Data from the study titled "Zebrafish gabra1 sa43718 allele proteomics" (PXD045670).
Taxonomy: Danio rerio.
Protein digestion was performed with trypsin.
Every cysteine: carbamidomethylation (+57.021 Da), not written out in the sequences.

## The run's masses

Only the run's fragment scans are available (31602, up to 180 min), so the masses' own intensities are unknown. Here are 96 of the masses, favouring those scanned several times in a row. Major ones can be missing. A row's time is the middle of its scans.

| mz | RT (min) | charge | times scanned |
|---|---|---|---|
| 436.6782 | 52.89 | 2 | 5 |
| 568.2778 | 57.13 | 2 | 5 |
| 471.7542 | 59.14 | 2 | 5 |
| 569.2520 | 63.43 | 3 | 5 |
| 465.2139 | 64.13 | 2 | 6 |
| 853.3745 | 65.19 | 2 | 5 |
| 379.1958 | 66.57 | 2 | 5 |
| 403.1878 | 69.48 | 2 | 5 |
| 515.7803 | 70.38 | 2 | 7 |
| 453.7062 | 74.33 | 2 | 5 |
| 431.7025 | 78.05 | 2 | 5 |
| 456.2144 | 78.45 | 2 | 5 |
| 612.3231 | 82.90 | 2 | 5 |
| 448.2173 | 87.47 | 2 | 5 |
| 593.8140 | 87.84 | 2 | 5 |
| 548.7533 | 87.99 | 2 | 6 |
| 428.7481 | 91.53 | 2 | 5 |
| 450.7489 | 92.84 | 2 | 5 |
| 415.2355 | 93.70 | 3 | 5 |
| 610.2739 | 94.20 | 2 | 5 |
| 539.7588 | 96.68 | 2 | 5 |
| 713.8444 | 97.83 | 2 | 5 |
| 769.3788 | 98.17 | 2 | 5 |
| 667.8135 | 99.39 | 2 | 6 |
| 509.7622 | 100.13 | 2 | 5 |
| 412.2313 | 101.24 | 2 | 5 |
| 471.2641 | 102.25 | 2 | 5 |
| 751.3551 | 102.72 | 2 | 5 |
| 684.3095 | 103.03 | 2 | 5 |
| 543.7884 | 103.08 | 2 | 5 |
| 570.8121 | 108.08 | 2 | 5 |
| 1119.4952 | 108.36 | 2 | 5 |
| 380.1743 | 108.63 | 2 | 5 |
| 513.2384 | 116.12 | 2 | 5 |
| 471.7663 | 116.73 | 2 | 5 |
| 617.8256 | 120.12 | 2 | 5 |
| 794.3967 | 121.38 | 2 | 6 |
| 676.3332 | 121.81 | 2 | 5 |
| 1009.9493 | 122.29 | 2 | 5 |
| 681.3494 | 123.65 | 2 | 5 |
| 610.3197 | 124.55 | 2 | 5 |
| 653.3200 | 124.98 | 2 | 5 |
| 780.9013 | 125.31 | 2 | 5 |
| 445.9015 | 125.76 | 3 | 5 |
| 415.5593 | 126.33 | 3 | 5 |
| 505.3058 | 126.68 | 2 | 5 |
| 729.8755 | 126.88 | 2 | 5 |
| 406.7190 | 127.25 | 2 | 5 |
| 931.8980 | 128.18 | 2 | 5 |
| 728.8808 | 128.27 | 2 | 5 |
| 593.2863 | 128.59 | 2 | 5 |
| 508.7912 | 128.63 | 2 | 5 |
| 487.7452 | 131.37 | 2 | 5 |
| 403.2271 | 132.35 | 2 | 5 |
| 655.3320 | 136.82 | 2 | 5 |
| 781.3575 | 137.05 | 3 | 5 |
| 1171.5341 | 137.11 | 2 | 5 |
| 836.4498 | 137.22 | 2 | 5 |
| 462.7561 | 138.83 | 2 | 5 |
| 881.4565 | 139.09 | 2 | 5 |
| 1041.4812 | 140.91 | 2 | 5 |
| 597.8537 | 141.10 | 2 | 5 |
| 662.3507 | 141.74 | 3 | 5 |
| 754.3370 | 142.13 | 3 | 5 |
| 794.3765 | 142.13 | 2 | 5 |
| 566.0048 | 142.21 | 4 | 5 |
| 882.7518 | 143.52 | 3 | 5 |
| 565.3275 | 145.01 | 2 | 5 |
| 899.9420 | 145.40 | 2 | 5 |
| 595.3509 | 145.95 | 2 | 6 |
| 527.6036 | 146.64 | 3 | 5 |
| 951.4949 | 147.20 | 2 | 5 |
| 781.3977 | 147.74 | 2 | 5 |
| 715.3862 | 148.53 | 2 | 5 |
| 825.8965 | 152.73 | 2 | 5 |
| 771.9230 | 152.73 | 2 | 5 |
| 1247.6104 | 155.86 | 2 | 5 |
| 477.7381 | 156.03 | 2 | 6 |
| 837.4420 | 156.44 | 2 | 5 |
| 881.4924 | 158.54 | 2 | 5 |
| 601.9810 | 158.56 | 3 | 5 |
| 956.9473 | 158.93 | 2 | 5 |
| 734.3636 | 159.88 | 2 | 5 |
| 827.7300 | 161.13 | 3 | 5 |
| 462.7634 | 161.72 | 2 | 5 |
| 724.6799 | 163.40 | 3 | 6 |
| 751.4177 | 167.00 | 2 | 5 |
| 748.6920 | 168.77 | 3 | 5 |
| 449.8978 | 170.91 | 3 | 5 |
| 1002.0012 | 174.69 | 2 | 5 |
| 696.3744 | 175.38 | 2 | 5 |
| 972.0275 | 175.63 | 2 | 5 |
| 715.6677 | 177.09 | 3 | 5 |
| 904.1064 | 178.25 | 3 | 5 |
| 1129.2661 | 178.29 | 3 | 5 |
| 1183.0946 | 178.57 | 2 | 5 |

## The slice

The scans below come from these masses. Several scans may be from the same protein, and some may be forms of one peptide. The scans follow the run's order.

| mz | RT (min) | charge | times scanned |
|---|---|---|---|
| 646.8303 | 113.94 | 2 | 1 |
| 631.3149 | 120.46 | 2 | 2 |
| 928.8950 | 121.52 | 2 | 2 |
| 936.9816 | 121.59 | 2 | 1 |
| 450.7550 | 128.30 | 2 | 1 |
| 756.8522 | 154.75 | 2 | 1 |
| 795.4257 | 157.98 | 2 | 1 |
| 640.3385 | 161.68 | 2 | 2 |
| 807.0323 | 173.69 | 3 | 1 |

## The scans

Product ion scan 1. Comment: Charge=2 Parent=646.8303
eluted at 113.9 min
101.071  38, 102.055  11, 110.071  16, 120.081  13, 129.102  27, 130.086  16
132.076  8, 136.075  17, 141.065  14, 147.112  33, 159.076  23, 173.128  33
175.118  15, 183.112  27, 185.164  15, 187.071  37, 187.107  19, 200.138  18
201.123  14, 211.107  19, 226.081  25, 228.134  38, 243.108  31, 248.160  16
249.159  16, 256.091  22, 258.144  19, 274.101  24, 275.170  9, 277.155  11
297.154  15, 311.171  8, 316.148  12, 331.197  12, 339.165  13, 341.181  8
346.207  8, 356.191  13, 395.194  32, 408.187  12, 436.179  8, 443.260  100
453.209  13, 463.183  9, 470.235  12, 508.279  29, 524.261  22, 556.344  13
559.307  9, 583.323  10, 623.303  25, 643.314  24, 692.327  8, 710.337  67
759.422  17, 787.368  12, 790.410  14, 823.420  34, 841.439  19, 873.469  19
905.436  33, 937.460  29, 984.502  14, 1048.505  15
Ion assignments:
147.112 → y(1)
248.160 → y(2)
395.194 → y(3)
508.279 → y(4)
623.303 → y(5)
710.337 → y(6)
823.420 → y(7)
937.460 → y(8)
228.134 → b(2)
356.191 → b(3)
470.235 → b(4)
583.323 → b(5)
129.102 → y(1)-H2O
130.086 → y(1)-NH3
331.197 → y(3)-CH4SO
559.307 → y(5)-CH4SO
692.327 → y(6)-H2O
759.422 → y(7)-CH4SO
873.469 → y(8)-CH4SO
524.261 → y(9)-H2O++
211.107 → b(2)-NH3
339.165 → b(3)-NH3
453.209 → b(4)-NH3
200.138 → a(2)
316.148 → int LSD
463.183 → int SDIM[+15.9949]
101.071 → imm Q
Interpretation: LNQNLSDIM[+15.9949]TK [near certain]
Source protein: Myc box-dependent-interacting protein 1 (bin1b, A0A8M3AT25)

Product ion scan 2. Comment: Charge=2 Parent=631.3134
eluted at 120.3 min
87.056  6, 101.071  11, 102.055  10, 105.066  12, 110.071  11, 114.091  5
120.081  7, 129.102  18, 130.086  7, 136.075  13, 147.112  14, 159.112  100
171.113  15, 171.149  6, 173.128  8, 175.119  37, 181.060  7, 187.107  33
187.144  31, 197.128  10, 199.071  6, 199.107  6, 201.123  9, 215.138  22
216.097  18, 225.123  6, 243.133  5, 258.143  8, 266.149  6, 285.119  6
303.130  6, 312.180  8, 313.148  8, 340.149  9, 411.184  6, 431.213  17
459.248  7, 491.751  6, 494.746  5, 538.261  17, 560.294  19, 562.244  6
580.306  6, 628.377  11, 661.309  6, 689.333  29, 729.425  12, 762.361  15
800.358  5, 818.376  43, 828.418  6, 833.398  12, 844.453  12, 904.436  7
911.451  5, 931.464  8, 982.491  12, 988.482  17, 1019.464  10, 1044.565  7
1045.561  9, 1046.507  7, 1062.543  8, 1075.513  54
Ion assignments:
175.119 → y(1)
312.180 → y(2)
459.248 → y(3)
560.294 → y(4)
689.333 → y(5)
818.376 → y(6)
931.464 → y(7)
988.482 → y(8)
494.746 → y(8)++
1075.513 → y(9)
538.261 → y(9)++
187.107 → b(2)
800.358 → y(6)-H2O
313.148 → b(4)-H2O
159.112 → a(2)
171.113 → int GL
215.138 → int LE-CO
225.123 → int LE-H2O
243.133 → int LE
258.143 → int SGL
102.055 → imm E
110.071 → imm H
120.081 → imm F
Interpretation: SVSGLEETFHR [near certain]
Source protein: Myc box-dependent-interacting protein 1 (bin1b, A0A8M3AT25)
Apparently also in the isolation window: SQSIDTPGVISR (2+, m/z 630.33): b(2) 216.097, b(3) 303.130, y(6) 628.377, y(7) 729.425, y(8) 844.453, y(10) 1044.565

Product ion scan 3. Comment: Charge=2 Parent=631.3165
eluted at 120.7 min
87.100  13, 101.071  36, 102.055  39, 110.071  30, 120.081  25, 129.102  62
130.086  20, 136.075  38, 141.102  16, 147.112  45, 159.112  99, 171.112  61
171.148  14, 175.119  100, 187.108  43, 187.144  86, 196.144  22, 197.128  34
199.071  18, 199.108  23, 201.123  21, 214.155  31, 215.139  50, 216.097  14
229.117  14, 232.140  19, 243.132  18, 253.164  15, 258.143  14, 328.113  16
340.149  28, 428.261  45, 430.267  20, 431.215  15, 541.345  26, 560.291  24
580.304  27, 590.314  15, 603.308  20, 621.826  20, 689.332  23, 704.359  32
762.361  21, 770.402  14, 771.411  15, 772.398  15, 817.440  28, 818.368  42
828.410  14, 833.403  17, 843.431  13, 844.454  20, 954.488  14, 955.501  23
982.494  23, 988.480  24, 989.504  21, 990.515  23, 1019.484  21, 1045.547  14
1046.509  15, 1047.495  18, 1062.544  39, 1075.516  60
Same precursor as scan 2 and at about the same time. The peaks in common include scan 2's b(2), y(1), y(4), y(5), y(6), y(8) and y(9).
Ion assignments:
175.119 → y(1)
560.291 → y(4)
689.332 → y(5)
818.368 → y(6)
988.480 → y(8)
1075.516 → y(9)
187.108 → b(2)
159.112 → a(2)
258.143 → int SGL
102.055 → imm E
110.071 → imm H
120.081 → imm F
Interpretation: SVSGLEETFHR [very likely]
Source protein: Myc box-dependent-interacting protein 1 (bin1b, A0A8M3AT25)

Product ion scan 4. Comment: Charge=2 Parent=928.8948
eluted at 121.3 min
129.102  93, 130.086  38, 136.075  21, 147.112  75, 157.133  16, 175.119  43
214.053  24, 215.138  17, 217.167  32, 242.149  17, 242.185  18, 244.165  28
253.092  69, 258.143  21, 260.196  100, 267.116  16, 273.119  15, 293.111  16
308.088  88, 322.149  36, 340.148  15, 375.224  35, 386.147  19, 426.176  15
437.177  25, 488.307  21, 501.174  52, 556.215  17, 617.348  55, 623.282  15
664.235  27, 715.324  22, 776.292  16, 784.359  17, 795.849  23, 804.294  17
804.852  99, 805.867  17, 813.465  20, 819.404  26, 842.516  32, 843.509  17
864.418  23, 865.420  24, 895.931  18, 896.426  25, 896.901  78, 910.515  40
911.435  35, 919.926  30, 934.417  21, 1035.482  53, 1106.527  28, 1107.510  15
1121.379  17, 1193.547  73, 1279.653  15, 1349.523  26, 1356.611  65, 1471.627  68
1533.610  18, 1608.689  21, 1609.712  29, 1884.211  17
Ion assignments:
147.112 → y(1)
260.196 → y(2)
375.224 → y(3)
488.307 → y(4)
617.348 → y(5)
819.404 → y(7)
1035.482 → y(9)
1106.527 → y(10)
1193.547 → y(11)
1356.611 → y(12)
1471.627 → y(13)
1608.689 → y(14)
804.852 → y(14)++
386.147 → b(3)
501.174 → b(4)
664.235 → b(5)
129.102 → y(1)-H2O
130.086 → y(1)-NH3
242.185 → y(2)-H2O
795.849 → y(14)-H2O++
322.149 → b(3)-CH4SO
437.177 → b(4)-CH4SO
804.294 → b(7)-H2O
253.092 → int HD
136.075 → imm Y
Interpretation: TM[+15.9949]HDYSATDSDELDLK [near certain]
Source protein: Myc box-dependent-interacting protein 1 (bin1b, A0A8M3AT25)

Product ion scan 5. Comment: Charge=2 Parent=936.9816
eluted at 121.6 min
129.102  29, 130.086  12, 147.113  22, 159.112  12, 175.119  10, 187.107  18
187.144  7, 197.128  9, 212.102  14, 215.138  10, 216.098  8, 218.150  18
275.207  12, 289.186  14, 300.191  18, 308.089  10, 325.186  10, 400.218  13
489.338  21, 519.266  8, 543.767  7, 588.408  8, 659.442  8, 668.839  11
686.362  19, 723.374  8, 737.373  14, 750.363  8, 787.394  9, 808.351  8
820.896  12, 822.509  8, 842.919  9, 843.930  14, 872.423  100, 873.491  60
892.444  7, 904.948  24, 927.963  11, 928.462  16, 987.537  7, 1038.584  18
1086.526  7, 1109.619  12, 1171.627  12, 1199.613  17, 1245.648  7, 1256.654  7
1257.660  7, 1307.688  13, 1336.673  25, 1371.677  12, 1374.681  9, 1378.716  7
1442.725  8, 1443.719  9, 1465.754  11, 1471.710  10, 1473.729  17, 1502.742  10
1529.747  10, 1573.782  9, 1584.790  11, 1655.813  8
Ion assignments:
147.113 → y(1)
218.150 → y(2)
289.186 → y(3)
1245.648 → y(11)
1374.681 → y(12)
1502.742 → y(13)
1573.782 → y(14)
787.394 → y(14)++
843.930 → y(15)++
187.107 → b(2)
300.191 → b(3)
1471.710 → b(13)
1584.790 → b(14)
1655.813 → b(15)
129.102 → y(1)-H2O
130.086 → y(1)-NH3
159.112 → a(2)
Interpretation: SVLAQEEEERQATLAAK [very likely]
Source protein: Uncharacterized protein unm_hu7910 isoform X1 (unm_hu7910, A0AB32TW60)
Apparently also in the isolation window: LTQSADM[+15.9949]ASEYAVTLKK (2+, m/z 936.48): b(2) 215.138, y(2) 275.207, y(4) 489.338, y(5) 588.408, y(6) 659.442, y(7) 822.509, y(9) 1038.584, y(10) 1109.619, y(11) 1256.654, y(12) 1371.677, y(13) 1442.725, y(14) 1529.747

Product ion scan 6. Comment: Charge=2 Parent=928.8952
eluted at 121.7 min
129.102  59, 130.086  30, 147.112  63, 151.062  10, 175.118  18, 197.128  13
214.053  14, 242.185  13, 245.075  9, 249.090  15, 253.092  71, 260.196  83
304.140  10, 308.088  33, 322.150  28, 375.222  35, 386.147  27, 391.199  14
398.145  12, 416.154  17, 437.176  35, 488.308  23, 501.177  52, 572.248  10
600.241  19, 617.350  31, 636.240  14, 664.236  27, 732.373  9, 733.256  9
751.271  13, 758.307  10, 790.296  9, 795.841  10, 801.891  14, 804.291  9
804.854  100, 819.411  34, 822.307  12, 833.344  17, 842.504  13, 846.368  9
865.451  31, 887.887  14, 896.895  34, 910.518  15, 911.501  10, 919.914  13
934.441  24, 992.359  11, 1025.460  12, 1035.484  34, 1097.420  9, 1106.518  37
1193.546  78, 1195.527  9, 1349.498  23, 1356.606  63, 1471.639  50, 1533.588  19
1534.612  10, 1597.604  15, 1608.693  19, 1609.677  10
The same precursor as scan 4 and at about the same time. Shared peaks include scan 4's y(7), y(9), y(10), y(11), y(12), y(13), y(14) and y(14)++.
Ion assignments:
147.112 → y(1)
260.196 → y(2)
375.222 → y(3)
488.308 → y(4)
617.350 → y(5)
732.373 → y(6)
819.411 → y(7)
934.441 → y(8)
1035.484 → y(9)
1106.518 → y(10)
1193.546 → y(11)
1356.606 → y(12)
1471.639 → y(13)
1608.693 → y(14)
804.854 → y(14)++
249.090 → b(2)
386.147 → b(3)
501.177 → b(4)
664.236 → b(5)
751.271 → b(6)
822.307 → b(7)
1597.604 → b(14)
129.102 → y(1)-H2O
130.086 → y(1)-NH3
242.185 → y(2)-H2O
795.841 → y(14)-H2O++
322.150 → b(3)-CH4SO
437.176 → b(4)-CH4SO
600.241 → b(5)-CH4SO
733.256 → b(6)-H2O
758.307 → b(7)-CH4SO
804.291 → b(7)-H2O
1533.588 → b(14)-CH4SO
790.296 → b(14)-H2O++
636.240 → a(5)
896.895 → precursor-CH4SO++
245.075 → int DE
253.092 → int HD
416.154 → int HDY
Interpretation: TM[+15.9949]HDYSATDSDELDLK [near certain]
Source protein: Myc box-dependent-interacting protein 1 (bin1b, A0A8M3AT25)

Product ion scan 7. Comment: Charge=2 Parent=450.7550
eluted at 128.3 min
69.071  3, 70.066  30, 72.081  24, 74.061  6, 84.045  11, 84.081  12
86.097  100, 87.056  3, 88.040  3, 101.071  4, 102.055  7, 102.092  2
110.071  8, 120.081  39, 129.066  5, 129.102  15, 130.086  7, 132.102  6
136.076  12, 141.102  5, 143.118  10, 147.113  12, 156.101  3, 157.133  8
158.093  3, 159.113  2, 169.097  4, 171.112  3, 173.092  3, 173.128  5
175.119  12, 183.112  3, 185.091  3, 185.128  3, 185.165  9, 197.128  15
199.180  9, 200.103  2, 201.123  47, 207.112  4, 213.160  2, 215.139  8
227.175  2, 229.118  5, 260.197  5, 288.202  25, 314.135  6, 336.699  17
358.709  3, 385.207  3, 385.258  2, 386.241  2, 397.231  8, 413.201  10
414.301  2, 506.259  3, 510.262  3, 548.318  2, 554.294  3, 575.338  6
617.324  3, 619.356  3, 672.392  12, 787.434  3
Ion assignments:
147.113 → y(1)
260.197 → y(2)
672.392 → y(6)
336.699 → y(6)++
229.118 → b(2)
413.201 → b(4)
129.102 → y(1)-H2O
130.086 → y(1)-NH3
201.123 → a(2)
385.207 → a(4)
185.091 → int SP
199.180 → int LL-CO
227.175 → int LL
314.135 → int ESP
70.066 → imm P
72.081 → imm V
84.045 → imm E-H2O
84.081 → imm K-NH3
86.097 → imm L/I
88.040 → imm D
102.055 → imm E
Interpretation: VESPDLLK [long shot]
Source protein: Krueppel-like factor 3 (klf3, A2BG67), if the peptide is right

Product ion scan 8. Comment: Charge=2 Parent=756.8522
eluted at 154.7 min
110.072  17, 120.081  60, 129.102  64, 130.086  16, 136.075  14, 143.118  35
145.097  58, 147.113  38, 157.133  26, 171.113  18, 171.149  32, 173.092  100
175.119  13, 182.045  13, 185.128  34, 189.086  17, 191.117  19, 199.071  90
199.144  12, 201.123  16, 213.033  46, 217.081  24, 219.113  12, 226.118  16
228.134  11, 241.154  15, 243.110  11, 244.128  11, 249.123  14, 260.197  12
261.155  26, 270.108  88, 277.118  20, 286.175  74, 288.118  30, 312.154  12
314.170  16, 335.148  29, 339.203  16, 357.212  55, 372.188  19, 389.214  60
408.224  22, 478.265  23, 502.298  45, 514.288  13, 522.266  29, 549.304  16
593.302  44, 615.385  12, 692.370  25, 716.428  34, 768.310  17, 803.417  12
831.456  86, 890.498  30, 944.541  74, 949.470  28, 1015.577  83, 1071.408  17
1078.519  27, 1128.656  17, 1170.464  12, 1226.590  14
Ion assignments:
147.113 → y(1)
261.155 → y(2)
408.224 → y(3)
522.266 → y(4)
593.302 → y(5)
692.370 → y(6)
949.470 → y(8)
1078.519 → y(9)
217.081 → b(2)
288.118 → b(3)
129.102 → y(1)-H2O
130.086 → y(1)-NH3
244.128 → y(2)-NH3
199.071 → b(2)-H2O
270.108 → b(3)-H2O
189.086 → a(2)
120.081 → imm F
Interpretation: DTAFEEQVANFNK [near certain]
Source protein: Myc box-dependent-interacting protein 1 (bin1b, A0A8M3AT25)

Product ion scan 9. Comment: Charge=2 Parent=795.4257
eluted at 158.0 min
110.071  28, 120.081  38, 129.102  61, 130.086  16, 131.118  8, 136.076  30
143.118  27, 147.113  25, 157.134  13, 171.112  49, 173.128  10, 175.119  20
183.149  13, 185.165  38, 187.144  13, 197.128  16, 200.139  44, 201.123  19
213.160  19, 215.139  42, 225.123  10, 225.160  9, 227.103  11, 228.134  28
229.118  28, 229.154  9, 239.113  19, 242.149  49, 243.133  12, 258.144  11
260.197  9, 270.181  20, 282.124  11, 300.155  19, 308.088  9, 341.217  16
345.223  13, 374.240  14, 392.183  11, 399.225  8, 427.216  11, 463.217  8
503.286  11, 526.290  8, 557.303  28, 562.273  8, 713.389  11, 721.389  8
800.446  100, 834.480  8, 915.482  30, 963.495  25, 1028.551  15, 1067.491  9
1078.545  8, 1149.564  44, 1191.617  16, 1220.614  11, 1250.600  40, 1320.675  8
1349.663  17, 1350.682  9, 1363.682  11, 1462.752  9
Ion assignments:
147.113 → y(1)
374.240 → y(3)
503.286 → y(4)
800.446 → y(7)
915.482 → y(8)
1028.551 → y(9)
1191.617 → y(10)
1320.675 → y(11)
171.112 → b(2)
270.181 → b(3)
399.225 → b(4)
129.102 → y(1)-H2O
130.086 → y(1)-NH3
258.144 → y(2)-NH3
143.118 → a(2)
300.155 → int AVE
392.183 → int VEY
427.216 → int PSLE
463.217 → int AVEY
526.290 → int PSLEV
136.076 → imm Y
Interpretation: VAVEYLDPSLEVQK [near certain]
Source protein: Mitotic checkpoint protein BUB3 (bub3, U3JAH9)
Apparently also in the isolation window: NLLTGEYSGVPDVAR (2+, m/z 795.91): y(1) 175.119, b(2) 228.134, b(3) 341.217, y(3) 345.223, y(5) 557.303, y(7) 713.389, y(9) 963.495, y(12) 1250.600, y(13) 1363.682

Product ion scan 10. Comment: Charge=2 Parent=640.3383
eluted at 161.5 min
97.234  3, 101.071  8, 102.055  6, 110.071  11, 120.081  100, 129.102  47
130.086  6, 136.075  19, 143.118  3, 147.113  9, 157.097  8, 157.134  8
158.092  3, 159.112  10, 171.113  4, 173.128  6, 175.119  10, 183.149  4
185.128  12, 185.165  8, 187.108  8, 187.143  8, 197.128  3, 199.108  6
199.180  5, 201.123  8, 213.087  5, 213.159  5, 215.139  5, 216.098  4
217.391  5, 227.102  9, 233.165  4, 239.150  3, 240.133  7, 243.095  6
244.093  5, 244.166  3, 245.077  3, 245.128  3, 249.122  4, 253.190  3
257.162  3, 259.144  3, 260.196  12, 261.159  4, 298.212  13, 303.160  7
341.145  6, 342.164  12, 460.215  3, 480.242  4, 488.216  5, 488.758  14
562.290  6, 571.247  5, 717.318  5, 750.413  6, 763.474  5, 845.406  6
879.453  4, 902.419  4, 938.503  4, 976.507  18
Ion assignments:
260.196 → y(2)
750.413 → y(6)
879.453 → y(7)
976.507 → y(8)
488.758 → y(8)++
562.290 → y(9)++
157.097 → b(2)
480.242 → y(8)-NH3++
129.102 → a(2)
199.108 → int PE-CO
216.098 → int EN-CO
227.102 → int PE
244.093 → int EN
245.128 → int FP
249.122 → int FT
257.162 → int QK
341.145 → int PEN
488.216 → int FPEN
717.318 → int PENFTQ
101.071 → imm Q
102.055 → imm E
120.081 → imm F
Interpretation: GVFPENFTQKL [near certain]
Source protein: Myc box-dependent-interacting protein 1 (bin1b, A0A8M3AT25)

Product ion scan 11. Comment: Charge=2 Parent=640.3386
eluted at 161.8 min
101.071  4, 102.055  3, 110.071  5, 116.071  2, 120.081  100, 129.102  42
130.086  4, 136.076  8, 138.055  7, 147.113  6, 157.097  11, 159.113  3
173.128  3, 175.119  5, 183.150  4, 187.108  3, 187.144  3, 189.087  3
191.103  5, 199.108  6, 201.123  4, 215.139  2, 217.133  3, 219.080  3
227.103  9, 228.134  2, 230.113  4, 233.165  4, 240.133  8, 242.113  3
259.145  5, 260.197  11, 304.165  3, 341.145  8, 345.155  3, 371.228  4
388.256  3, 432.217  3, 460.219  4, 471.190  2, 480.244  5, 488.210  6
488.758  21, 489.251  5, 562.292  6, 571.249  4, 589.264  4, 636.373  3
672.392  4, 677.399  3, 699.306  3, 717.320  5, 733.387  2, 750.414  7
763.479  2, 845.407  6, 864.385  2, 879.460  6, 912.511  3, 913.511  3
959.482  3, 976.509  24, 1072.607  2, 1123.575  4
The same precursor as scan 10 and at about the same time. Recurring here: that scan's b(2), y(2), y(6), y(7), y(8), y(8)++ and y(9)++.
Ion assignments:
260.197 → y(2)
388.256 → y(3)
636.373 → y(5)
750.414 → y(6)
879.460 → y(7)
976.509 → y(8)
488.758 → y(8)++
1123.575 → y(9)
562.292 → y(9)++
157.097 → b(2)
304.165 → b(3)
371.228 → y(3)-NH3
733.387 → y(6)-NH3
959.482 → y(8)-NH3
480.244 → y(8)-NH3++
129.102 → a(2)
199.108 → int PE-CO
227.103 → int PE
230.113 → int TQ
341.145 → int PEN
488.210 → int FPEN
589.264 → int PENFT
717.320 → int PENFTQ
101.071 → imm Q
102.055 → imm E
120.081 → imm F
Interpretation: GVFPENFTQKL [near certain]
Source protein: Myc box-dependent-interacting protein 1 (bin1b, A0A8M3AT25)

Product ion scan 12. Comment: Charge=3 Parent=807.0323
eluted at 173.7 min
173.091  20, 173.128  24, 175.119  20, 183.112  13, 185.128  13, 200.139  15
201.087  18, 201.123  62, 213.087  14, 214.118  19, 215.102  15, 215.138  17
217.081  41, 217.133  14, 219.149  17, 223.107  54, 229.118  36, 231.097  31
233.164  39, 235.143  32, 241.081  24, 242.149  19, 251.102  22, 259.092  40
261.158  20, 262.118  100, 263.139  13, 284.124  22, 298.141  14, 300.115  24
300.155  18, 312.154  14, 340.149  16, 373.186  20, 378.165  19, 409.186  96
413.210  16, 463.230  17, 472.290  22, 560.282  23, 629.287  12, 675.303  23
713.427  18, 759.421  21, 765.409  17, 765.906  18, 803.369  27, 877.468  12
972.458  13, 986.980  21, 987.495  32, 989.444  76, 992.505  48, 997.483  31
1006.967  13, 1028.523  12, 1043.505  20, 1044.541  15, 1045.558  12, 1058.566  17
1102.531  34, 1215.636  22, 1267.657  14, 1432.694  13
Ion assignments:
413.210 → y(3)
560.282 → y(4)
675.303 → y(5)
803.369 → y(6)
989.444 → y(7)
1102.531 → y(8)
259.092 → b(2)
241.081 → b(2)-H2O
340.149 → b(3)-H2O
231.097 → a(2)
Interpretation: EEVDSIAEDTDLLWQDFHEK [very likely]
Source protein: Myc box-dependent-interacting protein 1 (bin1b, A0A8M3AT25)

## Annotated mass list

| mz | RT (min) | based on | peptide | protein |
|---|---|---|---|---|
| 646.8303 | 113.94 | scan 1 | LNQNLSDIM[+15.9949]TK | bin1b |
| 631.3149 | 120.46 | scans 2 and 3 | SVSGLEETFHR | bin1b |
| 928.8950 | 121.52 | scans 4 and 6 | TM[+15.9949]HDYSATDSDELDLK | bin1b |
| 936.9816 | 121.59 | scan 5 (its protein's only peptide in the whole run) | SVLAQEEEERQATLAAK | Uncharacterized protein unm_hu7910 isoform X1 (A0AB32TW60) (rests on one peptide) |
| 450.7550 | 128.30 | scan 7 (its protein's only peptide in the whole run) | VESPDLLK (only a guess) | klf3, if the peptide is right (rests on one peptide) |
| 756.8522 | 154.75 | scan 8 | DTAFEEQVANFNK | bin1b |
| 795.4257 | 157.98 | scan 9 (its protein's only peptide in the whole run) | VAVEYLDPSLEVQK | bub3 (rests on one peptide) |
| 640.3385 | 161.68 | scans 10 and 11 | GVFPENFTQKL | bin1b |
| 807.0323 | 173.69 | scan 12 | EEVDSIAEDTDLLWQDFHEK | bin1b |

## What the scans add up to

- Scans 1, 2, 3, 4, 6, 8, 10, 11 and 12: 6 peptides of Myc box-dependent-interacting protein 1 (bin1b, A0A8M3AT25). These scans cover residues 40-52, 97-116, 243-253, 258-268, 500-515 and 554-564 of its 564 residues.